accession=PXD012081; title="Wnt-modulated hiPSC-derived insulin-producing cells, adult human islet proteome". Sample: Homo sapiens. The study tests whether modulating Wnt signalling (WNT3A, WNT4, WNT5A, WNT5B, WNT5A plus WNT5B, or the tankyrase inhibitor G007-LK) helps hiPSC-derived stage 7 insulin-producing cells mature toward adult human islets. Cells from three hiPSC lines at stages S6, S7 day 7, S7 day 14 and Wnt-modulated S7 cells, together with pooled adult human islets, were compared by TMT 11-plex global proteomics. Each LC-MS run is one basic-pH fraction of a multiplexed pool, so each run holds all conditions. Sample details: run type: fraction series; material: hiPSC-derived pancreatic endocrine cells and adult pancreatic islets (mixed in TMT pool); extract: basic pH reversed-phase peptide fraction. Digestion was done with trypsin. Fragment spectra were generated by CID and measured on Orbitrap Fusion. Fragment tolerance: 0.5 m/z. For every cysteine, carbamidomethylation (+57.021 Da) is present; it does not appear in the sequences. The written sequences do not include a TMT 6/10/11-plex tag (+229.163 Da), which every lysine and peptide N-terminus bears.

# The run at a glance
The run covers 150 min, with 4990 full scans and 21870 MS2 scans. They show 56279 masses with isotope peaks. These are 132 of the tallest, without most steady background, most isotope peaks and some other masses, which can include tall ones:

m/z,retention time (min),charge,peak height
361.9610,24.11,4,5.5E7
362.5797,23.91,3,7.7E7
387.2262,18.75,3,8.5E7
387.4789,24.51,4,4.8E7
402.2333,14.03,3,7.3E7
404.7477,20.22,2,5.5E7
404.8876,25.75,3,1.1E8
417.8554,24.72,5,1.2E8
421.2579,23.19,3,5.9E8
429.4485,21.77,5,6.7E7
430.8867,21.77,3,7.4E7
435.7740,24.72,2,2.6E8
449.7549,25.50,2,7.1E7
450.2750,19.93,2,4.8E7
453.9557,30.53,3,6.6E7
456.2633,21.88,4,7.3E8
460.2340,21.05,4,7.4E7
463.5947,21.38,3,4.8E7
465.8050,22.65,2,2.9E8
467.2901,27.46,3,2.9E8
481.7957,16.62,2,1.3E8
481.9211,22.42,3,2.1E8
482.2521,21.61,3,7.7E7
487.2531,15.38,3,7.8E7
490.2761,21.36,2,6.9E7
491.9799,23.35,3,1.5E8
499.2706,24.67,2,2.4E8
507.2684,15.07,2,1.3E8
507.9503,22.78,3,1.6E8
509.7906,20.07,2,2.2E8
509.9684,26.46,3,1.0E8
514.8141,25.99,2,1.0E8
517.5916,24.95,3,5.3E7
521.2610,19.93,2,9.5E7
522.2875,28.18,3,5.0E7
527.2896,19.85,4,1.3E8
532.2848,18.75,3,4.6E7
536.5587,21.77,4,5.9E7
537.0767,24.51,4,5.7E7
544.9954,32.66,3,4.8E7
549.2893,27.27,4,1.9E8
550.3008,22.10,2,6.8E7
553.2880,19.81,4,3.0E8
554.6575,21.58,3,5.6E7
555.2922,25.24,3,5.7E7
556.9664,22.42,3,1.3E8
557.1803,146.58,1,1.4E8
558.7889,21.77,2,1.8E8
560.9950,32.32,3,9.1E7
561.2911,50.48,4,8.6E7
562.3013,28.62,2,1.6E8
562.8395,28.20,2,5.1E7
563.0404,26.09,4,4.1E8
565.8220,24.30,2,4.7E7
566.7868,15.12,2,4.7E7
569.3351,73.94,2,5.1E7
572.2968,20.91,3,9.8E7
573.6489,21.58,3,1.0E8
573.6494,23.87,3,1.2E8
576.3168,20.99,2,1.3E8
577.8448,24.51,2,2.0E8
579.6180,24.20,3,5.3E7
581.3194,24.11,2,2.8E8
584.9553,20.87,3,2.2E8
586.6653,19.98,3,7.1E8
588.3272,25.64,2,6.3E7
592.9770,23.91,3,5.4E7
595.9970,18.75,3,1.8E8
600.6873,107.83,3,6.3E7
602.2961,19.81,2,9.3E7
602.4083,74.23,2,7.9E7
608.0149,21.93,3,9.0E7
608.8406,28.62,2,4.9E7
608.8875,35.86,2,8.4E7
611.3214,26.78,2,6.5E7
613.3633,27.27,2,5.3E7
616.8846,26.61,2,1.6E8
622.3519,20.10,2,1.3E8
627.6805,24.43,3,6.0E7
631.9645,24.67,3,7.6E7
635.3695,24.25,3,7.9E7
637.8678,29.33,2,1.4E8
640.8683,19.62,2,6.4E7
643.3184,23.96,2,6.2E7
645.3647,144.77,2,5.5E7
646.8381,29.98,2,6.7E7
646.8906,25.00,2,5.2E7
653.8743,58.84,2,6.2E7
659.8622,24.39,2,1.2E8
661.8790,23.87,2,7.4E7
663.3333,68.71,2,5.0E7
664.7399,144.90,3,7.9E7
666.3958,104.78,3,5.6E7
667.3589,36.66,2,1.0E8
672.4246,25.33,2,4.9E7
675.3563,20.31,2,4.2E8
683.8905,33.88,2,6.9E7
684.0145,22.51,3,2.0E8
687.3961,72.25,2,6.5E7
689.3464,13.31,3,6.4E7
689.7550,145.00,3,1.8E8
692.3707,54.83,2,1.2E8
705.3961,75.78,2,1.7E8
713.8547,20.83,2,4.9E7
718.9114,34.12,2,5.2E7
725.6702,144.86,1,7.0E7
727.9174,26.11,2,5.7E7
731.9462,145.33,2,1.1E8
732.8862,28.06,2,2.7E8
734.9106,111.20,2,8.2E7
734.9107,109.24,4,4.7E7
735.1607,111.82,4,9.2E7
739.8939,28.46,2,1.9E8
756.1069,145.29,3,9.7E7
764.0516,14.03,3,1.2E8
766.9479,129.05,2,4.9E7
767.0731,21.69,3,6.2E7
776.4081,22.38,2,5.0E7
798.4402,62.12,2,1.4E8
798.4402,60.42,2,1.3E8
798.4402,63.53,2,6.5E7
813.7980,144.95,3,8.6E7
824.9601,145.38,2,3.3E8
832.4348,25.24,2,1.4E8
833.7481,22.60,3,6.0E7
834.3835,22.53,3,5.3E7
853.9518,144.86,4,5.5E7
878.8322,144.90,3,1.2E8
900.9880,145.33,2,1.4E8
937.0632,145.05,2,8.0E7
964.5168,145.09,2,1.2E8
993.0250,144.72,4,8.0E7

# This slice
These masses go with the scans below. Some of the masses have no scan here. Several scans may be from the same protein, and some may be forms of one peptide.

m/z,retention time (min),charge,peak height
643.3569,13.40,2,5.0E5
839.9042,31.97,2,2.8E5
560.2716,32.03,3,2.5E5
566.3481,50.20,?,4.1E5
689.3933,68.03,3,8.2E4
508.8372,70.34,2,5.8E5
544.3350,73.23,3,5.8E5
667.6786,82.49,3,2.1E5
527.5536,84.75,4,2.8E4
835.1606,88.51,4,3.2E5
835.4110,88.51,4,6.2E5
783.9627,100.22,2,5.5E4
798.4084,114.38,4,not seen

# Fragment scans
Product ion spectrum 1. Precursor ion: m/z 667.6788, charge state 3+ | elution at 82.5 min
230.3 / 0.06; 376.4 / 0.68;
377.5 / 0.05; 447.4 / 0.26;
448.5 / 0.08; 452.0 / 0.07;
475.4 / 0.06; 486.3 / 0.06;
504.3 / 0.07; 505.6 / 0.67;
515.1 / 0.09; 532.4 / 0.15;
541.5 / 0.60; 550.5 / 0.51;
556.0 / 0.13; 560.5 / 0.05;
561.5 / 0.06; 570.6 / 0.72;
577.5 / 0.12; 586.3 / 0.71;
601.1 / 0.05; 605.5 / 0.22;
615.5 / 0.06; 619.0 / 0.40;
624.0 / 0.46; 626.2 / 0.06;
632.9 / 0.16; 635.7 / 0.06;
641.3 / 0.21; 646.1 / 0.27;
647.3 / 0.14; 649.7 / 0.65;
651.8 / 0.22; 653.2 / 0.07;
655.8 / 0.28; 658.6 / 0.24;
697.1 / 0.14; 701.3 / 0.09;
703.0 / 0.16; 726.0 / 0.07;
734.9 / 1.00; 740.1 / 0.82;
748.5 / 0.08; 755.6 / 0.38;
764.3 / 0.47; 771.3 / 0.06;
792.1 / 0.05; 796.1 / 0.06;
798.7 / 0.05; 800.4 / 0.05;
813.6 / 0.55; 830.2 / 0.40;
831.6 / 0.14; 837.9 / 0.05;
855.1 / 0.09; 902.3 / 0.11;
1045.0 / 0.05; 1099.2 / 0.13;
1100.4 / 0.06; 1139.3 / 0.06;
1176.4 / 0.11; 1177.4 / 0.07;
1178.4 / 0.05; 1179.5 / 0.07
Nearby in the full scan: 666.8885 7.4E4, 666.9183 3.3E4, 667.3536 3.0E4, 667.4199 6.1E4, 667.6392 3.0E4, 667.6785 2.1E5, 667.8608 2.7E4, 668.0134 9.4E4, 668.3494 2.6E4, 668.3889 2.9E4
Rank 1: NDEIEPTAFSYEK
Assignment confidence: secure, 99%
Protein: 1-phosphatidylinositol 4,5-bisphosphate phosphodiesterase beta-4 (PLCB4, Q15147)
What each peak is:
230.3 / 0.06 (none); 376.4 / 0.68 (y1);
377.5 / 0.05 (y1 13C); 447.4 / 0.26 (none);
448.5 / 0.08 (none); 452.0 / 0.07 (y5++);
475.4 / 0.06 (none); 486.3 / 0.06 (none);
504.3 / 0.07 (none); 505.6 / 0.67 (y2);
515.1 / 0.09 (b7++); 532.4 / 0.15 (none);
541.5 / 0.60 (b8-H2O++); 550.5 / 0.51 (b8++);
556.0 / 0.13 (none); 560.5 / 0.05 (a3);
561.5 / 0.06 (none); 570.6 / 0.72 (none);
577.5 / 0.12 (y8-H2O++); 586.3 / 0.71 (y8++);
601.1 / 0.05 (none); 605.5 / 0.22 (none);
615.5 / 0.06 (none); 619.0 / 0.40 (none);
624.0 / 0.46 (b9++); 626.2 / 0.06 (none);
632.9 / 0.16 (none); 635.7 / 0.06 (none);
641.3 / 0.21 (none); 646.1 / 0.27 (none);
647.3 / 0.14 (none); 649.7 / 0.65 (none);
651.8 / 0.22 (none); 653.2 / 0.07 (none);
655.8 / 0.28 (none); 658.6 / 0.24 (b10-H2O++);
697.1 / 0.14 (none); 701.3 / 0.09 (b4);
703.0 / 0.16 (none); 726.0 / 0.07 (none);
734.9 / 1.00 (none); 740.1 / 0.82 (b11-H2O++);
748.5 / 0.08 (none); 755.6 / 0.38 (y4);
764.3 / 0.47 (none); 771.3 / 0.06 (none);
792.1 / 0.05 (none); 796.1 / 0.06 (none);
798.7 / 0.05 (none); 800.4 / 0.05 (none);
813.6 / 0.55 (b12++); 830.2 / 0.40 (none);
831.6 / 0.14 (none); 837.9 / 0.05 (none);
855.1 / 0.09 (none); 902.3 / 0.11 (none);
1045.0 / 0.05 (none); 1099.2 / 0.13 (none);
1100.4 / 0.06 (none); 1139.3 / 0.06 (none);
1176.4 / 0.11 (none); 1177.4 / 0.07 (none);
1178.4 / 0.05 (none); 1179.5 / 0.07 (none)

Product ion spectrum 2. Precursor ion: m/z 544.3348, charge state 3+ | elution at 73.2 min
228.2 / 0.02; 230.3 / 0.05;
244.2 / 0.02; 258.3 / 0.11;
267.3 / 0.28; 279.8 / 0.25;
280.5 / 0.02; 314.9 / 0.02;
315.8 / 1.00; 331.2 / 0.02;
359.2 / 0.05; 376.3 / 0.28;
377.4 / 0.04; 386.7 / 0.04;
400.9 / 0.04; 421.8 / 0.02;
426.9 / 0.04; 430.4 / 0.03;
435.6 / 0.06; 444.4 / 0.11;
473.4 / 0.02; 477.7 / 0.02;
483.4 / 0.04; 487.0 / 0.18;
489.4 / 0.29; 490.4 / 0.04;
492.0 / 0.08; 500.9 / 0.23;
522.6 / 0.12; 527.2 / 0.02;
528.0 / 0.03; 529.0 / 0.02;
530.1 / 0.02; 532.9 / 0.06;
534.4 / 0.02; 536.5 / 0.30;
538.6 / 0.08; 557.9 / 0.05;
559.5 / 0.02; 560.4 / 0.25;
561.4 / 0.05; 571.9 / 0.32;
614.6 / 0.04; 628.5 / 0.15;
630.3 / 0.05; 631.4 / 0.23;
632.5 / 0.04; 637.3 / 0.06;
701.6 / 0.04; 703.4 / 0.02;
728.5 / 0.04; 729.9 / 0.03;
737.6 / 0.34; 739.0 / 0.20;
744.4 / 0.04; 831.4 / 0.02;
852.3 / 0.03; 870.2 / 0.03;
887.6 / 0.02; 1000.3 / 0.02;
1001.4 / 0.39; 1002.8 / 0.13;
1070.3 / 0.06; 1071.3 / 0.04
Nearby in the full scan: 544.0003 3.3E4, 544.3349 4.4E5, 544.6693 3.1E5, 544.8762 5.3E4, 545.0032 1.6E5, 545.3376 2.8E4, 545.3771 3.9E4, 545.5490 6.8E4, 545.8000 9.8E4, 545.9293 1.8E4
Rank 1: ERN(deam)GLSLAALK
Assignment confidence: probable, 90%
Protein: Histone H1.5 (H1-5, P16401)
What each peak is:
228.2 / 0.02 (none); 230.3 / 0.05 (none);
244.2 / 0.02 (none); 258.3 / 0.11 (b2++);
267.3 / 0.28 (none); 279.8 / 0.25 (none);
280.5 / 0.02 (none); 314.9 / 0.02 (none);
315.8 / 1.00 (b3++); 331.2 / 0.02 (none);
359.2 / 0.05 (none); 376.3 / 0.28 (y1);
377.4 / 0.04 (y1 13C); 386.7 / 0.04 (none);
400.9 / 0.04 (b5++); 421.8 / 0.02 (none);
426.9 / 0.04 (none); 430.4 / 0.03 (none);
435.6 / 0.06 (none); 444.4 / 0.11 (b6++);
473.4 / 0.02 (none); 477.7 / 0.02 (none);
483.4 / 0.04 (none); 487.0 / 0.18 (none);
489.4 / 0.29 (y2); 490.4 / 0.04 (y2 13C);
492.0 / 0.08 (none); 500.9 / 0.23 (b7++);
522.6 / 0.12 (none); 527.2 / 0.02 (none);
528.0 / 0.03 (none); 529.0 / 0.02 (none);
530.1 / 0.02 (none); 532.9 / 0.06 (none);
534.4 / 0.02 (none); 536.5 / 0.30 (b8++);
538.6 / 0.08 (p-H2O+++); 557.9 / 0.05 (none);
559.5 / 0.02 (none); 560.4 / 0.25 (y3);
561.4 / 0.05 (y3 13C); 571.9 / 0.32 (b9++);
614.6 / 0.04 (none); 628.5 / 0.15 (b10++);
630.3 / 0.05 (b3); 631.4 / 0.23 (y4);
632.5 / 0.04 (y4 13C); 637.3 / 0.06 (none);
701.6 / 0.04 (none); 703.4 / 0.02 (none);
728.5 / 0.04 (none); 729.9 / 0.03 (none);
737.6 / 0.34 (none); 739.0 / 0.20 (none);
744.4 / 0.04 (y5); 831.4 / 0.02 (y6);
852.3 / 0.03 (none); 870.2 / 0.03 (none);
887.6 / 0.02 (b6); 1000.3 / 0.02 (none);
1001.4 / 0.39 (none); 1002.8 / 0.13 (none);
1070.3 / 0.06 (none); 1071.3 / 0.04 (none)

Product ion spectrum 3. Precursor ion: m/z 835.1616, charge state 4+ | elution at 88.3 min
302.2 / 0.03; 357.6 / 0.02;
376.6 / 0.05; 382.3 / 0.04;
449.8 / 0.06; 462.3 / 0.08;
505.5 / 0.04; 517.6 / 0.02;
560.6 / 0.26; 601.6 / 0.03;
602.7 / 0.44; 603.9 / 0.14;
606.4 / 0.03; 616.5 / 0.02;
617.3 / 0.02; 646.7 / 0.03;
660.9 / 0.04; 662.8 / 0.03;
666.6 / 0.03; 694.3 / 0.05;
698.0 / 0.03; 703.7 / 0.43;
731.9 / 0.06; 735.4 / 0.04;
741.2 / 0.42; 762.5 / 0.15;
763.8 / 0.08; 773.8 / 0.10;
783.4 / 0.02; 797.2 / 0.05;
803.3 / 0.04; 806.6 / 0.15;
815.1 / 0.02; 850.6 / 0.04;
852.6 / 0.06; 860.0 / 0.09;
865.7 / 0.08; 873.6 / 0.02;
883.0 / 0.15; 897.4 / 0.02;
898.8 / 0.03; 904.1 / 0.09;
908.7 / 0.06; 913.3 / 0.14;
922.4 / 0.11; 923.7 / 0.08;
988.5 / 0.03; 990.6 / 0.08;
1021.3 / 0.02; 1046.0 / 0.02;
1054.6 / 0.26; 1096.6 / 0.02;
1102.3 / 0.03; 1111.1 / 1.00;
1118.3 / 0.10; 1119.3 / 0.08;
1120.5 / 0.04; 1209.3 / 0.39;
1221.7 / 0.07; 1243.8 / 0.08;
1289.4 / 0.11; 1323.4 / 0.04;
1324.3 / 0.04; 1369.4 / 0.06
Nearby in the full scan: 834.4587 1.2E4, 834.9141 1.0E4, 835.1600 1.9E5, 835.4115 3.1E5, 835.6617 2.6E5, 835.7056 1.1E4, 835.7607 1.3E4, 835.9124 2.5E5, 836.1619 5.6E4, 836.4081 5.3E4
Rank 1: VGPYHNPQETYHYYQLPVCCPEK
Assignment confidence: secure, 99%
Protein: Transmembrane 9 superfamily member 1 (TM9SF1, O15321)
What each peak is:
302.2 / 0.03 (none); 357.6 / 0.02 (none);
376.6 / 0.05 (none); 382.3 / 0.04 (none);
449.8 / 0.06 (none); 462.3 / 0.08 (none);
505.5 / 0.04 (none); 517.6 / 0.02 (none);
560.6 / 0.26 (none); 601.6 / 0.03 (none);
602.7 / 0.44 (y3 or y12-H2O+++); 603.9 / 0.14 (none);
606.4 / 0.03 (none); 616.5 / 0.02 (y8++);
617.3 / 0.02 (none); 646.7 / 0.03 (none);
660.9 / 0.04 (none); 662.8 / 0.03 (none);
666.6 / 0.03 (none); 694.3 / 0.05 (none);
698.0 / 0.03 (none); 703.7 / 0.43 (none);
731.9 / 0.06 (none); 735.4 / 0.04 (none);
741.2 / 0.42 (none); 762.5 / 0.15 (y4);
763.8 / 0.08 (none); 773.8 / 0.10 (none);
783.4 / 0.02 (b5); 797.2 / 0.05 (none);
803.3 / 0.04 (none); 806.6 / 0.15 (none);
815.1 / 0.02 (none); 850.6 / 0.04 (none);
852.6 / 0.06 (none); 860.0 / 0.09 (none);
865.7 / 0.08 (none); 873.6 / 0.02 (none);
883.0 / 0.15 (none); 897.4 / 0.02 (b6);
898.8 / 0.03 (none); 904.1 / 0.09 (none);
908.7 / 0.06 (none); 913.3 / 0.14 (none);
922.4 / 0.11 (y5); 923.7 / 0.08 (none);
988.5 / 0.03 (none); 990.6 / 0.08 (none);
1021.3 / 0.02 (none); 1046.0 / 0.02 (none);
1054.6 / 0.26 (none); 1096.6 / 0.02 (none);
1102.3 / 0.03 (none); 1111.1 / 1.00 (none);
1118.3 / 0.10 (y7); 1119.3 / 0.08 (y7 13C);
1120.5 / 0.04 (none); 1209.3 / 0.39 (none);
1221.7 / 0.07 (none); 1243.8 / 0.08 (none);
1289.4 / 0.11 (none); 1323.4 / 0.04 (none);
1324.3 / 0.04 (none); 1369.4 / 0.06 (none)

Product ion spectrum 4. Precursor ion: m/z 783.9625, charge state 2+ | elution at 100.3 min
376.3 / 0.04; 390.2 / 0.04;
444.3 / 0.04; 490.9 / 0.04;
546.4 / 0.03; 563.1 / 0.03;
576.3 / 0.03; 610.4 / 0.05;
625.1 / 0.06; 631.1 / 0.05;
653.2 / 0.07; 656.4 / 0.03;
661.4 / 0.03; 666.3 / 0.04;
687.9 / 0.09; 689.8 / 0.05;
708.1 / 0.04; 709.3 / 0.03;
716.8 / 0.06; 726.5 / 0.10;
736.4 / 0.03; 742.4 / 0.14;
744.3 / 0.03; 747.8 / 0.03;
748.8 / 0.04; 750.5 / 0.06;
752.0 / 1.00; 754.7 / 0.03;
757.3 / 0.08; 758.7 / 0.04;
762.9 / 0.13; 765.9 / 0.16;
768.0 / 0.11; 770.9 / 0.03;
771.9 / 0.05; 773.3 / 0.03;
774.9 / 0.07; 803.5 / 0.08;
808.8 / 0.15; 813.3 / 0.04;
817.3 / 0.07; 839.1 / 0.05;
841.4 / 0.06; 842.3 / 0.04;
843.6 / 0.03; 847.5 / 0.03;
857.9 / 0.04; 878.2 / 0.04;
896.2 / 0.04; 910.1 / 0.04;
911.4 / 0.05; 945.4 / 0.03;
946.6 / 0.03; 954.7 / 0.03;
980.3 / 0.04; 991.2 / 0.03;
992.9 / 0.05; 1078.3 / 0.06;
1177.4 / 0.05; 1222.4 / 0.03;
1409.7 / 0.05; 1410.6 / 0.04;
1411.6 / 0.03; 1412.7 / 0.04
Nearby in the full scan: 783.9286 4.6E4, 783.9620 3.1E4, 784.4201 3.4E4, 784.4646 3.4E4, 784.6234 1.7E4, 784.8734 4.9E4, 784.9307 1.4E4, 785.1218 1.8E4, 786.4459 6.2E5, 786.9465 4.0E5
Rank 1: VDLVTM(ox)VTSK
Assignment confidence: probable, 90%
Protein: Glutamine-dependent NAD(+) synthetase (NADSYN1, Q6IA69)
What each peak is:
376.3 / 0.04 (y1); 390.2 / 0.04 (none);
444.3 / 0.04 (b2); 490.9 / 0.04 (none);
546.4 / 0.03 (y3-H2O); 563.1 / 0.03 (none);
576.3 / 0.03 (none); 610.4 / 0.05 (none);
625.1 / 0.06 (none); 631.1 / 0.05 (none);
653.2 / 0.07 (none); 656.4 / 0.03 (b4);
661.4 / 0.03 (none); 666.3 / 0.04 (none);
687.9 / 0.09 (none); 689.8 / 0.05 (none);
708.1 / 0.04 (none); 709.3 / 0.03 (none);
716.8 / 0.06 (none); 726.5 / 0.10 (none);
736.4 / 0.03 (none); 742.4 / 0.14 (none);
744.3 / 0.03 (none); 747.8 / 0.03 (none);
748.8 / 0.04 (none); 750.5 / 0.06 (none);
752.0 / 1.00 (none); 754.7 / 0.03 (none);
757.3 / 0.08 (b5); 758.7 / 0.04 (none);
762.9 / 0.13 (none); 765.9 / 0.16 (none);
768.0 / 0.11 (none); 770.9 / 0.03 (none);
771.9 / 0.05 (none); 773.3 / 0.03 (none);
774.9 / 0.07 (none); 803.5 / 0.08 (none);
808.8 / 0.15 (none); 813.3 / 0.04 (none);
817.3 / 0.07 (none); 839.1 / 0.05 (none);
841.4 / 0.06 (none); 842.3 / 0.04 (none);
843.6 / 0.03 (none); 847.5 / 0.03 (none);
857.9 / 0.04 (none); 878.2 / 0.04 (none);
896.2 / 0.04 (none); 910.1 / 0.04 (none);
911.4 / 0.05 (y6); 945.4 / 0.03 (none);
946.6 / 0.03 (none); 954.7 / 0.03 (none);
980.3 / 0.04 (none); 991.2 / 0.03 (none);
992.9 / 0.05 (none); 1078.3 / 0.06 (none);
1177.4 / 0.05 (none); 1222.4 / 0.03 (none);
1409.7 / 0.05 (none); 1410.6 / 0.04 (none);
1411.6 / 0.03 (none); 1412.7 / 0.04 (none)

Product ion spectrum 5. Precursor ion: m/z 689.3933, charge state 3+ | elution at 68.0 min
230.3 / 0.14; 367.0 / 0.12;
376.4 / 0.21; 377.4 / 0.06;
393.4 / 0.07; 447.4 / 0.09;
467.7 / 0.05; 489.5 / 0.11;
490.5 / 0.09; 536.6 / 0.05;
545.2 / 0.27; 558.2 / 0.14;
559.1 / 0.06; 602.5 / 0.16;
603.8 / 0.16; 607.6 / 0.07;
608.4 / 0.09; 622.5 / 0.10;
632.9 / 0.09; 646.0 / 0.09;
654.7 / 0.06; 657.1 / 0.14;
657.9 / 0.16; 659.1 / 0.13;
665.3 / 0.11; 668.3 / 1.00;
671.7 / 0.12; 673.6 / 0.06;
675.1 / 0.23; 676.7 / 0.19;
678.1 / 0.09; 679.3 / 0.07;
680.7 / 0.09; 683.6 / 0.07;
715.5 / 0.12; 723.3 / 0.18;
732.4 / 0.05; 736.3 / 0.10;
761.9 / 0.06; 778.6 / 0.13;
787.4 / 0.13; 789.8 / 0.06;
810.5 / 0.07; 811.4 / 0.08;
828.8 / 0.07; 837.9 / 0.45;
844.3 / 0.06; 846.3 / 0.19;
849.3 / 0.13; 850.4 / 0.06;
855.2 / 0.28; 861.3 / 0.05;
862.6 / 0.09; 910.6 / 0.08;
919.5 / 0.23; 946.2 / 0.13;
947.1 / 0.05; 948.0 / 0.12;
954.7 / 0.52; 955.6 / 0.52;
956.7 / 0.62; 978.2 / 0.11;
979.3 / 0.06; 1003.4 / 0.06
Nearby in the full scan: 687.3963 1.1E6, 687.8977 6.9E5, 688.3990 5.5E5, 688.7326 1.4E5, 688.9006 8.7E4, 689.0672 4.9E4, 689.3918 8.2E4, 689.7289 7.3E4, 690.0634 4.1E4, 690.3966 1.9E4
Rank 1: YTQGGLENLELSRK
Assignment confidence: secure, 99%
Protein: ER membrane protein complex subunit 2 (EMC2, Q15006)
What each peak is:
230.3 / 0.14 (none); 367.0 / 0.12 (y4++);
376.4 / 0.21 (y1); 377.4 / 0.06 (y1 13C);
393.4 / 0.07 (b1); 447.4 / 0.09 (none);
467.7 / 0.05 (none); 489.5 / 0.11 (none);
490.5 / 0.09 (none); 536.6 / 0.05 (none);
545.2 / 0.27 (y7++); 558.2 / 0.14 (none);
559.1 / 0.06 (none); 602.5 / 0.16 (y3-NH3);
603.8 / 0.16 (b9++); 607.6 / 0.07 (none);
608.4 / 0.09 (none); 622.5 / 0.10 (b3);
632.9 / 0.09 (none); 646.0 / 0.09 (none);
654.7 / 0.06 (none); 657.1 / 0.14 (none);
657.9 / 0.16 (none); 659.1 / 0.13 (none);
665.3 / 0.11 (none); 668.3 / 1.00 (b10++);
671.7 / 0.12 (none); 673.6 / 0.06 (none);
675.1 / 0.23 (none); 676.7 / 0.19 (none);
678.1 / 0.09 (none); 679.3 / 0.07 (none);
680.7 / 0.09 (none); 683.6 / 0.07 (p-H2O+++);
715.5 / 0.12 (b11-H2O++ or y4-NH3); 723.3 / 0.18 (y11++);
732.4 / 0.05 (y4); 736.3 / 0.10 (b5);
761.9 / 0.06 (none); 778.6 / 0.13 (none);
787.4 / 0.13 (y12++); 789.8 / 0.06 (none);
810.5 / 0.07 (none); 811.4 / 0.08 (none);
828.8 / 0.07 (none); 837.9 / 0.45 (y13++);
844.3 / 0.06 (none); 846.3 / 0.19 (b13++);
849.3 / 0.13 (none); 850.4 / 0.06 (none);
855.2 / 0.28 (none); 861.3 / 0.05 (y5);
862.6 / 0.09 (none); 910.6 / 0.08 (none);
919.5 / 0.23 (none); 946.2 / 0.13 (none);
947.1 / 0.05 (none); 948.0 / 0.12 (none);
954.7 / 0.52 (none); 955.6 / 0.52 (none);
956.7 / 0.62 (y6-H2O); 978.2 / 0.11 (none);
979.3 / 0.06 (none); 1003.4 / 0.06 (none)

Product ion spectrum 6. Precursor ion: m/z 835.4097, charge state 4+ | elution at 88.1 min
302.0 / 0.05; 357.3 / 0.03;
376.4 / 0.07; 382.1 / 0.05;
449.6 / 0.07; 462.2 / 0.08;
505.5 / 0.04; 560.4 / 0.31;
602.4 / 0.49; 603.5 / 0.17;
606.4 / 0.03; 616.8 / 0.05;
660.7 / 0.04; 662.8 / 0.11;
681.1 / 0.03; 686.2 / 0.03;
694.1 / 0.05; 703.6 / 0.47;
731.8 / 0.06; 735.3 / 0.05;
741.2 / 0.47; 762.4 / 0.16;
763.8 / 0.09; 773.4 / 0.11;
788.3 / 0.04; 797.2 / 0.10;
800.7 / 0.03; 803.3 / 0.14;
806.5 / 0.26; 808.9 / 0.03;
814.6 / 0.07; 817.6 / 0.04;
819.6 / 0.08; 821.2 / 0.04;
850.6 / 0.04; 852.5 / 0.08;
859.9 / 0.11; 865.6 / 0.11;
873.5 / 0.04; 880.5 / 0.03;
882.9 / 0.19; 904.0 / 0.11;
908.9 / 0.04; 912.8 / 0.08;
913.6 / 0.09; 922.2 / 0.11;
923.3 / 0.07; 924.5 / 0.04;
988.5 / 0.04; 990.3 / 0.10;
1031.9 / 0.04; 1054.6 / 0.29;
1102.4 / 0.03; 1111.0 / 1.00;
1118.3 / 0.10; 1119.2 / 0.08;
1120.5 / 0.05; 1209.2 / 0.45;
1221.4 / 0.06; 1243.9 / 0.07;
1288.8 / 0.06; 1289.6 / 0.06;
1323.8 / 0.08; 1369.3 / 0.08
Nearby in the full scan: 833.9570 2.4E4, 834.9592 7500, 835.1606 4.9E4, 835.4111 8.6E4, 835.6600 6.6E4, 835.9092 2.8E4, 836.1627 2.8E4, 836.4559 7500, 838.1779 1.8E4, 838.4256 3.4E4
Compared with scan 3, this peptide measures about 0.99 Da heavier. Recurring here: that scan's y4, y5 and y7.
Rank 1: VGPYHN(deam)PQETYHYYQLPVCCPEK
Assignment confidence: favoured, 70%
Next best: VGPYHNPQ(deam)ETYHYYQLPVCCPEK, outside chance, 15%
The peaks do not settle the modification site.
Protein: Transmembrane 9 superfamily member 1 (TM9SF1, O15321)
What each peak is, taking the likeliest candidate:
302.0 / 0.05 (none); 357.3 / 0.03 (none);
376.4 / 0.07 (none); 382.1 / 0.05 (none);
449.6 / 0.07 (b6++); 462.2 / 0.08 (none);
505.5 / 0.04 (none); 560.4 / 0.31 (none);
602.4 / 0.49 (y3); 603.5 / 0.17 (y3 13C);
606.4 / 0.03 (none); 616.8 / 0.05 (none);
660.7 / 0.04 (none); 662.8 / 0.11 (y13+++);
681.1 / 0.03 (none); 686.2 / 0.03 (none);
694.1 / 0.05 (none); 703.6 / 0.47 (b15+++);
731.8 / 0.06 (none); 735.3 / 0.05 (none);
741.2 / 0.47 (b16+++); 762.4 / 0.16 (y4);
763.8 / 0.09 (none); 773.4 / 0.11 (b17+++);
788.3 / 0.04 (none); 797.2 / 0.10 (none);
800.7 / 0.03 (none); 803.3 / 0.14 (none);
806.5 / 0.26 (b18+++); 808.9 / 0.03 (none);
814.6 / 0.07 (none); 817.6 / 0.04 (none);
819.6 / 0.08 (none); 821.2 / 0.04 (none);
850.6 / 0.04 (none); 852.5 / 0.08 (none);
859.9 / 0.11 (b19+++); 865.6 / 0.11 (none);
873.5 / 0.04 (none); 880.5 / 0.03 (none);
882.9 / 0.19 (none); 904.0 / 0.11 (none);
908.9 / 0.04 (b13++); 912.8 / 0.08 (none);
913.6 / 0.09 (none); 922.2 / 0.11 (y5);
923.3 / 0.07 (y5 13C); 924.5 / 0.04 (none);
988.5 / 0.04 (none); 990.3 / 0.10 (b14++);
1031.9 / 0.04 (none); 1054.6 / 0.29 (b15++);
1102.4 / 0.03 (none); 1111.0 / 1.00 (b16++);
1118.3 / 0.10 (y7); 1119.2 / 0.08 (y7 13C);
1120.5 / 0.05 (none); 1209.2 / 0.45 (b18++);
1221.4 / 0.06 (none); 1243.9 / 0.07 (none);
1288.8 / 0.06 (none); 1289.6 / 0.06 (none);
1323.8 / 0.08 (none); 1369.3 / 0.08 (b20++)

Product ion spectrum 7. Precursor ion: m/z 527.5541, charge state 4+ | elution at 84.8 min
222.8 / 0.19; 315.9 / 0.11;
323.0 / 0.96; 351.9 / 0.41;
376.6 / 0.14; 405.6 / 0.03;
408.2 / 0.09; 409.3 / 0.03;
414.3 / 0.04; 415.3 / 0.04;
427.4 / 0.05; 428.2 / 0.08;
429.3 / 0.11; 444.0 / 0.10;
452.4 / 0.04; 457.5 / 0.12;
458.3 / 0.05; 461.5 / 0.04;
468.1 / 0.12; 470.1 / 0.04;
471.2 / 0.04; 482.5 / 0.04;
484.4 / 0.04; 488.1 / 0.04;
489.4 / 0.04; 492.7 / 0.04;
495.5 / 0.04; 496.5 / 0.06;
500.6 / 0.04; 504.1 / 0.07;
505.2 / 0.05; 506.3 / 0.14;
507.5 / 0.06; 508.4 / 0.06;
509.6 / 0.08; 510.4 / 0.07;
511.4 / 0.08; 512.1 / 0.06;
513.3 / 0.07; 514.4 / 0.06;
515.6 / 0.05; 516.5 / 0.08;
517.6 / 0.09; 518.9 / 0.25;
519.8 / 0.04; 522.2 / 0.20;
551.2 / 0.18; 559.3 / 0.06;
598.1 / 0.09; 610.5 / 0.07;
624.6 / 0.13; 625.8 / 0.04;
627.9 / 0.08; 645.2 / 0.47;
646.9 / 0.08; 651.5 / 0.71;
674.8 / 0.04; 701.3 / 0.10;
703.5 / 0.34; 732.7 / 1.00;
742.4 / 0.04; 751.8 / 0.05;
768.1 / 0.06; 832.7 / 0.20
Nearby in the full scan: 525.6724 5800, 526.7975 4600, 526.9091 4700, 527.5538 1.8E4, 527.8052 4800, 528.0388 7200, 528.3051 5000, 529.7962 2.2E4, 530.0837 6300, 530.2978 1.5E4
Rank 1: KDLVEGFTDAEIRR
Assignment confidence: secure, 99%
Protein: Chromodomain-helicase-DNA-binding protein 2 (CHD2, O14647)
What each peak is:
222.8 / 0.19 (y3++); 315.9 / 0.11 (none);
323.0 / 0.96 (y5++); 351.9 / 0.41 (b2++);
376.6 / 0.14 (none); 405.6 / 0.03 (none);
408.2 / 0.09 (b3++); 409.3 / 0.03 (none);
414.3 / 0.04 (none); 415.3 / 0.04 (none);
427.4 / 0.05 (none); 428.2 / 0.08 (none);
429.3 / 0.11 (none); 444.0 / 0.10 (none);
452.4 / 0.04 (none); 457.5 / 0.12 (none);
458.3 / 0.05 (none); 461.5 / 0.04 (none);
468.1 / 0.12 (none); 470.1 / 0.04 (none);
471.2 / 0.04 (none); 482.5 / 0.04 (none);
484.4 / 0.04 (none); 488.1 / 0.04 (none);
489.4 / 0.04 (none); 492.7 / 0.04 (none);
495.5 / 0.04 (none); 496.5 / 0.06 (none);
500.6 / 0.04 (none); 504.1 / 0.07 (none);
505.2 / 0.05 (none); 506.3 / 0.14 (none);
507.5 / 0.06 (none); 508.4 / 0.06 (none);
509.6 / 0.08 (none); 510.4 / 0.07 (none);
511.4 / 0.08 (none); 512.1 / 0.06 (none);
513.3 / 0.07 (none); 514.4 / 0.06 (none);
515.6 / 0.05 (none); 516.5 / 0.08 (none);
517.6 / 0.09 (none); 518.9 / 0.25 (none);
519.8 / 0.04 (none); 522.2 / 0.20 (b5++);
551.2 / 0.18 (b6++); 559.3 / 0.06 (none);
598.1 / 0.09 (none); 610.5 / 0.07 (none);
624.6 / 0.13 (b7++); 625.8 / 0.04 (none);
627.9 / 0.08 (none); 645.2 / 0.47 (b13+++);
646.9 / 0.08 (y11++); 651.5 / 0.71 (none);
674.8 / 0.04 (none); 701.3 / 0.10 (none);
703.5 / 0.34 (y12++); 732.7 / 1.00 (b9++);
742.4 / 0.04 (none); 751.8 / 0.05 (none);
768.1 / 0.06 (b10++); 832.7 / 0.20 (b11++)

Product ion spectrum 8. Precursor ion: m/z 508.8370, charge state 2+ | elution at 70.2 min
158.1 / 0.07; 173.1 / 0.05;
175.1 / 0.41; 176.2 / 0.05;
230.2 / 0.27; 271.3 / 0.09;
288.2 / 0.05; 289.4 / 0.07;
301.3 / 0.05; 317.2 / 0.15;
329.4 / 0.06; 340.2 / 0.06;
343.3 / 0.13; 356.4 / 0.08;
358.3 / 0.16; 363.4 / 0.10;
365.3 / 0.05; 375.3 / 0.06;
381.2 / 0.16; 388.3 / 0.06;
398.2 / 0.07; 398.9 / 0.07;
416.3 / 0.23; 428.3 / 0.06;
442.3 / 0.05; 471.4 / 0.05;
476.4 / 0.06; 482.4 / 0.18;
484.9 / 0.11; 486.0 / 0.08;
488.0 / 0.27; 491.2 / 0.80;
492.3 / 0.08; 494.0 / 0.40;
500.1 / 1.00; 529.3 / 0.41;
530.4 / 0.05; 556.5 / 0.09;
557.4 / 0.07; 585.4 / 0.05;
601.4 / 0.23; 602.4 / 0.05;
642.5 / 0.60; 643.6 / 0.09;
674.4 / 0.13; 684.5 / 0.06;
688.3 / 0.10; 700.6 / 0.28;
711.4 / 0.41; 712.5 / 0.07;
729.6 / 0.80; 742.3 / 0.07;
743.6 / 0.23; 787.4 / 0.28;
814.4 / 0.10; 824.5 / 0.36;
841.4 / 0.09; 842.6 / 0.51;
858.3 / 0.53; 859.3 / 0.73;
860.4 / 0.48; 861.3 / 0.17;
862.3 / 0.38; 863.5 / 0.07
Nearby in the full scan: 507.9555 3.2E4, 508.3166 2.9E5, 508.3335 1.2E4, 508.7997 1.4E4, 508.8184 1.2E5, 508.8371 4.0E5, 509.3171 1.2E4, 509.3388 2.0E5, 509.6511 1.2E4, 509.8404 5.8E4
Rank 1: SVLLSLR
Assignment confidence: favoured, 80%
Next best: SVILSLR, outside chance, 20%
Leucine and isoleucine cannot be told apart here.
Protein: Wolframin (WFS1, O76024) (or a close relative)
What each peak is, taking the likeliest candidate:
158.1 / 0.07 (y1-NH3); 173.1 / 0.05 (none);
175.1 / 0.41 (y1); 176.2 / 0.05 (none);
230.2 / 0.27 (none); 271.3 / 0.09 (y2-NH3);
288.2 / 0.05 (y2); 289.4 / 0.07 (a1);
301.3 / 0.05 (y5++); 317.2 / 0.15 (b1);
329.4 / 0.06 (none); 340.2 / 0.06 (none);
343.3 / 0.13 (none); 356.4 / 0.08 (none);
358.3 / 0.16 (y3-NH3); 363.4 / 0.10 (none);
365.3 / 0.05 (none); 375.3 / 0.06 (y3);
381.2 / 0.16 (none); 388.3 / 0.06 (a2);
398.2 / 0.07 (b2-H2O); 398.9 / 0.07 (none);
416.3 / 0.23 (b2); 428.3 / 0.06 (none);
442.3 / 0.05 (none); 471.4 / 0.05 (y4-NH3);
476.4 / 0.06 (none); 482.4 / 0.18 (none);
484.9 / 0.11 (none); 486.0 / 0.08 (none);
488.0 / 0.27 (none); 491.2 / 0.80 (none);
492.3 / 0.08 (none); 494.0 / 0.40 (none);
500.1 / 1.00 (p-H2O++); 529.3 / 0.41 (b3);
530.4 / 0.05 (b3 13C); 556.5 / 0.09 (none);
557.4 / 0.07 (none); 585.4 / 0.05 (none);
601.4 / 0.23 (y5); 602.4 / 0.05 (y5 13C);
642.5 / 0.60 (b4); 643.6 / 0.09 (b4 13C);
674.4 / 0.13 (none); 684.5 / 0.06 (none);
688.3 / 0.10 (none); 700.6 / 0.28 (y6);
711.4 / 0.41 (b5-H2O); 712.5 / 0.07 (b5-H2O 13C);
729.6 / 0.80 (b5); 742.3 / 0.07 (none);
743.6 / 0.23 (none); 787.4 / 0.28 (none);
814.4 / 0.10 (none); 824.5 / 0.36 (none);
841.4 / 0.09 (none); 842.6 / 0.51 (b6);
858.3 / 0.53 (none); 859.3 / 0.73 (none);
860.4 / 0.48 (none); 861.3 / 0.17 (none);
862.3 / 0.38 (none); 863.5 / 0.07 (none)

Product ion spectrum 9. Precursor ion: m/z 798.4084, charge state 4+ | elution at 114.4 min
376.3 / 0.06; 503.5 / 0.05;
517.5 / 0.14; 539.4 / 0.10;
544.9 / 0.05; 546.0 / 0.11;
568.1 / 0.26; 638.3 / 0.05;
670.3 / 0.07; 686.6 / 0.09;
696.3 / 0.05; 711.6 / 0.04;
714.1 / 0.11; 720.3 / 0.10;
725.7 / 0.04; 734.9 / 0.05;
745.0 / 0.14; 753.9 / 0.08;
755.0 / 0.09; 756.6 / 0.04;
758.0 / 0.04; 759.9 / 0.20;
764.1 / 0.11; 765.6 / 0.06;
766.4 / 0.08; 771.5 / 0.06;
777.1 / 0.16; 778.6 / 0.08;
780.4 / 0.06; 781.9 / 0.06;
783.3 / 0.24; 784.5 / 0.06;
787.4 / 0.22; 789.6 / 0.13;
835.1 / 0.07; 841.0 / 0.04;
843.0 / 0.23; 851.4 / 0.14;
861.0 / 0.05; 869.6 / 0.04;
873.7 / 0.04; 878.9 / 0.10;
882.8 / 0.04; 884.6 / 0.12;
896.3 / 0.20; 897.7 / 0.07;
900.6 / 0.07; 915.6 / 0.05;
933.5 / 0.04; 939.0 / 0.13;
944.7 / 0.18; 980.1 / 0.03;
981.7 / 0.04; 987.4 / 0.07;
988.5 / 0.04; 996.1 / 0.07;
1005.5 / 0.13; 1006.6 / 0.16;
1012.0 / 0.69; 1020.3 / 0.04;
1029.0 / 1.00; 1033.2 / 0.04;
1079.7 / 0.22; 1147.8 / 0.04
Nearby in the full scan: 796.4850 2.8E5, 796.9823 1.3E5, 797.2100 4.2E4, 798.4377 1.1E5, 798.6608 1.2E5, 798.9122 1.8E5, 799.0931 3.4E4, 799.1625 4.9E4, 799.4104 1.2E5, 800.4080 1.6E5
Rank 1: DYFQIHTPCDEEGKTQIMYK
Assignment confidence: secure, 99%
Protein: Endosome/lysosome-associated apoptosis and autophagy regulator family member 2 (ELAPOR2, A8MWY0)
What each peak is:
376.3 / 0.06 (y1); 503.5 / 0.05 (none);
517.5 / 0.14 (b6++); 539.4 / 0.10 (y2);
544.9 / 0.05 (none); 546.0 / 0.11 (none);
568.1 / 0.26 (none); 638.3 / 0.05 (none);
670.3 / 0.07 (y3); 686.6 / 0.09 (y13+++);
696.3 / 0.05 (none); 711.6 / 0.04 (none);
714.1 / 0.11 (y8++ or y14-H2O+++); 720.3 / 0.10 (y14+++);
725.7 / 0.04 (none); 734.9 / 0.05 (none);
745.0 / 0.14 (none); 753.9 / 0.08 (b10++);
755.0 / 0.09 (none); 756.6 / 0.04 (none);
758.0 / 0.04 (none); 759.9 / 0.20 (none);
764.1 / 0.11 (none); 765.6 / 0.06 (none);
766.4 / 0.08 (none); 771.5 / 0.06 (none);
777.1 / 0.16 (none); 778.6 / 0.08 (y9++);
780.4 / 0.06 (none); 781.9 / 0.06 (none);
783.3 / 0.24 (y4 or b4); 784.5 / 0.06 (none);
787.4 / 0.22 (none); 789.6 / 0.13 (none);
835.1 / 0.07 (none); 841.0 / 0.04 (none);
843.0 / 0.23 (y10++); 851.4 / 0.14 (none);
861.0 / 0.05 (none); 869.6 / 0.04 (none);
873.7 / 0.04 (none); 878.9 / 0.10 (none);
882.8 / 0.04 (b12++); 884.6 / 0.12 (none);
896.3 / 0.20 (b5); 897.7 / 0.07 (none);
900.6 / 0.07 (y11++); 915.6 / 0.05 (none);
933.5 / 0.04 (none); 939.0 / 0.13 (none);
944.7 / 0.18 (none); 980.1 / 0.03 (none);
981.7 / 0.04 (none); 987.4 / 0.07 (none);
988.5 / 0.04 (none); 996.1 / 0.07 (none);
1005.5 / 0.13 (a6); 1006.6 / 0.16 (none);
1012.0 / 0.69 (none); 1020.3 / 0.04 (none);
1029.0 / 1.00 (y13++); 1033.2 / 0.04 (none);
1079.7 / 0.22 (y14++); 1147.8 / 0.04 (none)

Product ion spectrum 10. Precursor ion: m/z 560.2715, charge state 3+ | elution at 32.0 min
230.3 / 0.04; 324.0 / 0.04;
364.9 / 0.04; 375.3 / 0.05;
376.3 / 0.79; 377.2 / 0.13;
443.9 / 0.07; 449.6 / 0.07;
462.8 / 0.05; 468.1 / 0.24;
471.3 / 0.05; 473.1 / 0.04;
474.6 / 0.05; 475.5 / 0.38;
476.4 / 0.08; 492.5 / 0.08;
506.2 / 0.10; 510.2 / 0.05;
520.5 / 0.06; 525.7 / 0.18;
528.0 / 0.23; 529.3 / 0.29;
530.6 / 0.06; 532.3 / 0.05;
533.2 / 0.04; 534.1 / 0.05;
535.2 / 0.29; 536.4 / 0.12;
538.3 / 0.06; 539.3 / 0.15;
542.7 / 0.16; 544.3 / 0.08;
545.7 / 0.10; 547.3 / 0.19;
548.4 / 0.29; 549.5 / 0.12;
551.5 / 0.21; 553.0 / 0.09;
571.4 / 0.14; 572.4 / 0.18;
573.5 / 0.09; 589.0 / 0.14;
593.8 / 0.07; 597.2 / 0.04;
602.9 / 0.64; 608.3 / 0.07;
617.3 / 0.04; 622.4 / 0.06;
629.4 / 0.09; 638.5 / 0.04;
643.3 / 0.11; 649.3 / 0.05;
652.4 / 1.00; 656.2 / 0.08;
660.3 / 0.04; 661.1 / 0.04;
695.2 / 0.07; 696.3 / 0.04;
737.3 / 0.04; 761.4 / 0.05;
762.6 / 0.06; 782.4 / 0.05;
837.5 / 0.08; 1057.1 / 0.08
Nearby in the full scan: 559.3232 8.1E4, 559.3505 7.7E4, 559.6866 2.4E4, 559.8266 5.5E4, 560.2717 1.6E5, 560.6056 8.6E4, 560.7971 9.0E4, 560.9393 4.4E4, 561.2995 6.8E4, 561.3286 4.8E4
Rank 1: M(ox)CASSCDFVK
Assignment confidence: secure, 99%
Protein: Lymphocyte antigen 6H (LY6H, O94772)
What each peak is:
230.3 / 0.04 (none); 324.0 / 0.04 (none);
364.9 / 0.04 (none); 375.3 / 0.05 (none);
376.3 / 0.79 (y1); 377.2 / 0.13 (none);
443.9 / 0.07 (none); 449.6 / 0.07 (none);
462.8 / 0.05 (none); 468.1 / 0.24 (none);
471.3 / 0.05 (none); 473.1 / 0.04 (none);
474.6 / 0.05 (none); 475.5 / 0.38 (y2);
476.4 / 0.08 (y2 13C); 492.5 / 0.08 (none);
506.2 / 0.10 (none); 510.2 / 0.05 (none);
520.5 / 0.06 (none); 525.7 / 0.18 (none);
528.0 / 0.23 (none); 529.3 / 0.29 (b7++);
530.6 / 0.06 (none); 532.3 / 0.05 (none);
533.2 / 0.04 (none); 534.1 / 0.05 (none);
535.2 / 0.29 (none); 536.4 / 0.12 (none);
538.3 / 0.06 (none); 539.3 / 0.15 (none);
542.7 / 0.16 (none); 544.3 / 0.08 (none);
545.7 / 0.10 (none); 547.3 / 0.19 (none);
548.4 / 0.29 (none); 549.5 / 0.12 (none);
551.5 / 0.21 (none); 553.0 / 0.09 (none);
571.4 / 0.14 (none); 572.4 / 0.18 (none);
573.5 / 0.09 (none); 589.0 / 0.14 (none);
593.8 / 0.07 (none); 597.2 / 0.04 (none);
602.9 / 0.64 (b8++); 608.3 / 0.07 (b3);
617.3 / 0.04 (none); 622.4 / 0.06 (y3);
629.4 / 0.09 (none); 638.5 / 0.04 (none);
643.3 / 0.11 (none); 649.3 / 0.05 (none);
652.4 / 1.00 (b9++); 656.2 / 0.08 (none);
660.3 / 0.04 (none); 661.1 / 0.04 (none);
695.2 / 0.07 (none); 696.3 / 0.04 (none);
737.3 / 0.04 (y4); 761.4 / 0.05 (none);
762.6 / 0.06 (none); 782.4 / 0.05 (b5);
837.5 / 0.08 (none); 1057.1 / 0.08 (none)

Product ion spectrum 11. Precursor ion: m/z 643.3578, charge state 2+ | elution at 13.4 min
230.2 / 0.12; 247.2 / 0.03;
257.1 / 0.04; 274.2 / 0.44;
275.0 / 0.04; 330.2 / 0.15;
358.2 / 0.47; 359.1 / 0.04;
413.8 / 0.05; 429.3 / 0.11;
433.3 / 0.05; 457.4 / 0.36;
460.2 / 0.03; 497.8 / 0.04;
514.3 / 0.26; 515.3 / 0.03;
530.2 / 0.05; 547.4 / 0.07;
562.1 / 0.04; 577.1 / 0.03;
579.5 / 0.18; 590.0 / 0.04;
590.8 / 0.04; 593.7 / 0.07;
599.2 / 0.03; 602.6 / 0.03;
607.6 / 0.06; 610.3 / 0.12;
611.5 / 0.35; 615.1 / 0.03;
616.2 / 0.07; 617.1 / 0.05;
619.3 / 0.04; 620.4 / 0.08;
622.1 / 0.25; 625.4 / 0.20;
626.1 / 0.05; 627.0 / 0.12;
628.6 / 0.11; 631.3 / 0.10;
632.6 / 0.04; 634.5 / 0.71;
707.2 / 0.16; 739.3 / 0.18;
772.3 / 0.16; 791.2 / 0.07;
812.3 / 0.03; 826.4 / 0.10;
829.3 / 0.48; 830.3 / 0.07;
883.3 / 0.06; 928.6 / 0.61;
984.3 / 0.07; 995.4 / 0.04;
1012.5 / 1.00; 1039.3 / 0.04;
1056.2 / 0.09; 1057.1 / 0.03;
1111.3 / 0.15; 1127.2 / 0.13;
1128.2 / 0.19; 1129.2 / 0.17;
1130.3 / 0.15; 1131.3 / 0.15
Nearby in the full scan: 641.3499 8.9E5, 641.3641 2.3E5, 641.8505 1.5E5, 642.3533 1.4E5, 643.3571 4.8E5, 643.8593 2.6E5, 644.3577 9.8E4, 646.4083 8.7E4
Rank 1: QVGPQSGEVR
Assignment confidence: secure, 99%
Protein: Methyl-CpG-binding domain protein 1 (MBD1, Q9UIS9)
What each peak is:
230.2 / 0.12 (none); 247.2 / 0.03 (none);
257.1 / 0.04 (y2-NH3); 274.2 / 0.44 (y2);
275.0 / 0.04 (none); 330.2 / 0.15 (a1);
358.2 / 0.47 (b1); 359.1 / 0.04 (b1 13C);
413.8 / 0.05 (none); 429.3 / 0.11 (a2);
433.3 / 0.05 (none); 457.4 / 0.36 (b2);
460.2 / 0.03 (y4); 497.8 / 0.04 (none);
514.3 / 0.26 (b3); 515.3 / 0.03 (b3 13C);
530.2 / 0.05 (y5-NH3); 547.4 / 0.07 (y5);
562.1 / 0.04 (none); 577.1 / 0.03 (none);
579.5 / 0.18 (none); 590.0 / 0.04 (none);
590.8 / 0.04 (none); 593.7 / 0.07 (none);
599.2 / 0.03 (none); 602.6 / 0.03 (none);
607.6 / 0.06 (none); 610.3 / 0.12 (none);
611.5 / 0.35 (b4); 615.1 / 0.03 (none);
616.2 / 0.07 (none); 617.1 / 0.05 (none);
619.3 / 0.04 (none); 620.4 / 0.08 (none);
622.1 / 0.25 (none); 625.4 / 0.20 (none);
626.1 / 0.05 (none); 627.0 / 0.12 (none);
628.6 / 0.11 (none); 631.3 / 0.10 (none);
632.6 / 0.04 (none); 634.5 / 0.71 (p-H2O++);
707.2 / 0.16 (none); 739.3 / 0.18 (b5);
772.3 / 0.16 (y7); 791.2 / 0.07 (none);
812.3 / 0.03 (y8-NH3); 826.4 / 0.10 (b6);
829.3 / 0.48 (y8); 830.3 / 0.07 (y8 13C);
883.3 / 0.06 (b7); 928.6 / 0.61 (y9);
984.3 / 0.07 (none); 995.4 / 0.04 (b8-NH3);
1012.5 / 1.00 (b8); 1039.3 / 0.04 (none);
1056.2 / 0.09 (none); 1057.1 / 0.03 (none);
1111.3 / 0.15 (b9); 1127.2 / 0.13 (none);
1128.2 / 0.19 (none); 1129.2 / 0.17 (none);
1130.3 / 0.15 (none); 1131.3 / 0.15 (none)

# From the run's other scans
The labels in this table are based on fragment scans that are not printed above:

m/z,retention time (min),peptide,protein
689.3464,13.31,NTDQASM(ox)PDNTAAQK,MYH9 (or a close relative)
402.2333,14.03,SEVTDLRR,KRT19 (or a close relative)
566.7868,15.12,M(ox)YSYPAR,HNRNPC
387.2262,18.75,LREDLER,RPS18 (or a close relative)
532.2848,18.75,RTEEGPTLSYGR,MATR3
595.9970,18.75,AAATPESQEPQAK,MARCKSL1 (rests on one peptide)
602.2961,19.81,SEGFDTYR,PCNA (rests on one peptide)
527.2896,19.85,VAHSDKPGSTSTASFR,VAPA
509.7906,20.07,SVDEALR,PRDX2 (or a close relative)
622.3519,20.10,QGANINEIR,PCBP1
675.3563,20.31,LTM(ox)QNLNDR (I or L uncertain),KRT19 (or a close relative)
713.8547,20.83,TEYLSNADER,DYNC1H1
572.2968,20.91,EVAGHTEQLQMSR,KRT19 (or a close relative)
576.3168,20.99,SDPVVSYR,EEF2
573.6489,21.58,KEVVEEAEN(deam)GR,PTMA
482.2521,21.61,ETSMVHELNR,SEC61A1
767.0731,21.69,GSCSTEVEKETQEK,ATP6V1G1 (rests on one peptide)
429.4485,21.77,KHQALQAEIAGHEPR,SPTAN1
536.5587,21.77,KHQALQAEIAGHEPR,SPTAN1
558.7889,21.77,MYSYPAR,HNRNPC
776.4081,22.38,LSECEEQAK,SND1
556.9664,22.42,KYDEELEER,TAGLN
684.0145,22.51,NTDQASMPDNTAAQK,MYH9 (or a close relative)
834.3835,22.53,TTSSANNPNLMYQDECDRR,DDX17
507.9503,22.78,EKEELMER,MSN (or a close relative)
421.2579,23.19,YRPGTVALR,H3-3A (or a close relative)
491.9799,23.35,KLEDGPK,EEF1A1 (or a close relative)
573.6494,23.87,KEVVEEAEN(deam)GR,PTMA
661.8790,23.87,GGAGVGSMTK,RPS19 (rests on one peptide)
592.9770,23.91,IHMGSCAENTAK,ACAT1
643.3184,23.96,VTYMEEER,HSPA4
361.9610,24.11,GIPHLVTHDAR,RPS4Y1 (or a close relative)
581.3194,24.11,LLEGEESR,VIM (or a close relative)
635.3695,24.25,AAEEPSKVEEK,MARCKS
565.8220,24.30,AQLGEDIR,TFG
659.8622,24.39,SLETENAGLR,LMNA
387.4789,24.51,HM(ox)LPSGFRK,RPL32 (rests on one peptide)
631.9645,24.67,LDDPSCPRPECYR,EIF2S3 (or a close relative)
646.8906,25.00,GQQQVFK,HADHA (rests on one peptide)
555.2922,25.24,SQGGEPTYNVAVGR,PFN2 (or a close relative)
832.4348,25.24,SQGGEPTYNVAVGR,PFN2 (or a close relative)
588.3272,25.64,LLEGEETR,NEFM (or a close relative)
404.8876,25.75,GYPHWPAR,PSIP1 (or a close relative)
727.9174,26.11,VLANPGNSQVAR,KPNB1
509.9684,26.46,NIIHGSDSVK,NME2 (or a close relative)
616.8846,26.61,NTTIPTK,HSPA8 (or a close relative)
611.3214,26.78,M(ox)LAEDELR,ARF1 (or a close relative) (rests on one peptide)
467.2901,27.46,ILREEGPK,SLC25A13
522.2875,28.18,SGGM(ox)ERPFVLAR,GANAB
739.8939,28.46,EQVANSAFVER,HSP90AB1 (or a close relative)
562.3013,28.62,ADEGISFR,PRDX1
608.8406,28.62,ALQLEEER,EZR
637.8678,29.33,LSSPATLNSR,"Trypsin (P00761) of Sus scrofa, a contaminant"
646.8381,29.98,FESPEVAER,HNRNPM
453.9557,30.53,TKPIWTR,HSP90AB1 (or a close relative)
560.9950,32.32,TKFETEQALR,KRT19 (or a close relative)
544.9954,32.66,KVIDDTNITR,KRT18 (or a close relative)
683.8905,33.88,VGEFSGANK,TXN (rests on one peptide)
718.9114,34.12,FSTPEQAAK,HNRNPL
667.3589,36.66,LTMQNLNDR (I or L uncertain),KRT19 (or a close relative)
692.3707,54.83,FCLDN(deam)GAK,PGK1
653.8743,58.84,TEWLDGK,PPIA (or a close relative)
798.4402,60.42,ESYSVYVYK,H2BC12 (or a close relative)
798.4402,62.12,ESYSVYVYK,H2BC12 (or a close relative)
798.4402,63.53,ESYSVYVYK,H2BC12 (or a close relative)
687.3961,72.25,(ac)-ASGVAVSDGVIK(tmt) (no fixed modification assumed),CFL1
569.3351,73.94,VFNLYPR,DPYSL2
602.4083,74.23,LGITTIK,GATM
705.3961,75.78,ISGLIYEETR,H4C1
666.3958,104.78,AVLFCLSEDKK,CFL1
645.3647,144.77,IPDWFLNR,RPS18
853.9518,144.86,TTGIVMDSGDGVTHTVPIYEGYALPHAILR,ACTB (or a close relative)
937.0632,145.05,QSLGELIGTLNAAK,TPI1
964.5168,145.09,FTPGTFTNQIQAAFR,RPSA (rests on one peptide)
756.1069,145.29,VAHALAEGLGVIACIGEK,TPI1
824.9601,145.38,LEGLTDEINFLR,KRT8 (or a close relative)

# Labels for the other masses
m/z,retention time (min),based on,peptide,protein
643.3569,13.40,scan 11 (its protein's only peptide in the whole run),QVGPQSGEVR,MBD1 (rests on one peptide)
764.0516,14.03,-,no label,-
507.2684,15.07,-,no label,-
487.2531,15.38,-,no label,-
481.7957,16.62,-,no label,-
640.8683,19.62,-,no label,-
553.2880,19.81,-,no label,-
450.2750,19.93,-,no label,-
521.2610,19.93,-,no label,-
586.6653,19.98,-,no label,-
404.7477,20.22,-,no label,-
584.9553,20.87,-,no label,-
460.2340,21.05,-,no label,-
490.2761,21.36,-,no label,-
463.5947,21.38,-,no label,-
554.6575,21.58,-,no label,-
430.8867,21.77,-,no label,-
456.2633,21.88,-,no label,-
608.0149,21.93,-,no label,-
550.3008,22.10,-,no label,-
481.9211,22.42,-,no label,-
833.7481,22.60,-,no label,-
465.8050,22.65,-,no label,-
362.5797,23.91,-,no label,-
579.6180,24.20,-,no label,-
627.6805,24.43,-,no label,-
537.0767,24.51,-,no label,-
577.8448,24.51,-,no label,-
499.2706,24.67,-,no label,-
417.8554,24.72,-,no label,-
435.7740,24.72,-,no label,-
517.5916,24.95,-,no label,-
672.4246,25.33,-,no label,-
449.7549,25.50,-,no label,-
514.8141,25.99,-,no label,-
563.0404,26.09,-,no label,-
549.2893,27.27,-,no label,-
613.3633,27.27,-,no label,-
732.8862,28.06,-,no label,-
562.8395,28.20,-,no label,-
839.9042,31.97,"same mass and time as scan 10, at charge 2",M(ox)CASSCDFVK,LY6H
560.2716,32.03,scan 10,M(ox)CASSCDFVK,LY6H
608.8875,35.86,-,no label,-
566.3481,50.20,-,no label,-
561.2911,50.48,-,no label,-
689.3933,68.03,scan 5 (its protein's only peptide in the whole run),YTQGGLENLELSRK,EMC2 (rests on one peptide)
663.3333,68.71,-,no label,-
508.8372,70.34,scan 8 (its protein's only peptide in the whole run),SVLLSLR (I or L uncertain),WFS1 (or a close relative) (rests on one peptide)
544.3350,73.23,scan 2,ERN(deam)GLSLAALK,H1-5
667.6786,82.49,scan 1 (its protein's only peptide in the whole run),NDEIEPTAFSYEK,PLCB4 (rests on one peptide)
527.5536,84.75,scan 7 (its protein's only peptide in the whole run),KDLVEGFTDAEIRR,CHD2 (rests on one peptide)
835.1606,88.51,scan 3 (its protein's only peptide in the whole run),VGPYHNPQETYHYYQLPVCCPEK,TM9SF1 (rests on one peptide)
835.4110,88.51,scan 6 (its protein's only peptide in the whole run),VGPYHN(deam)PQETYHYYQLPVCCPEK (site uncertain),TM9SF1 (rests on one peptide)
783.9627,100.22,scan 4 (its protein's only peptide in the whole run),VDLVTM(ox)VTSK,NADSYN1 (rests on one peptide)
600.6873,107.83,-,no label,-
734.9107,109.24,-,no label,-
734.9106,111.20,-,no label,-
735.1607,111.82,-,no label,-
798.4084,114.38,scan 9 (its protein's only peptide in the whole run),DYFQIHTPCDEEGKTQIMYK,ELAPOR2 (rests on one peptide)
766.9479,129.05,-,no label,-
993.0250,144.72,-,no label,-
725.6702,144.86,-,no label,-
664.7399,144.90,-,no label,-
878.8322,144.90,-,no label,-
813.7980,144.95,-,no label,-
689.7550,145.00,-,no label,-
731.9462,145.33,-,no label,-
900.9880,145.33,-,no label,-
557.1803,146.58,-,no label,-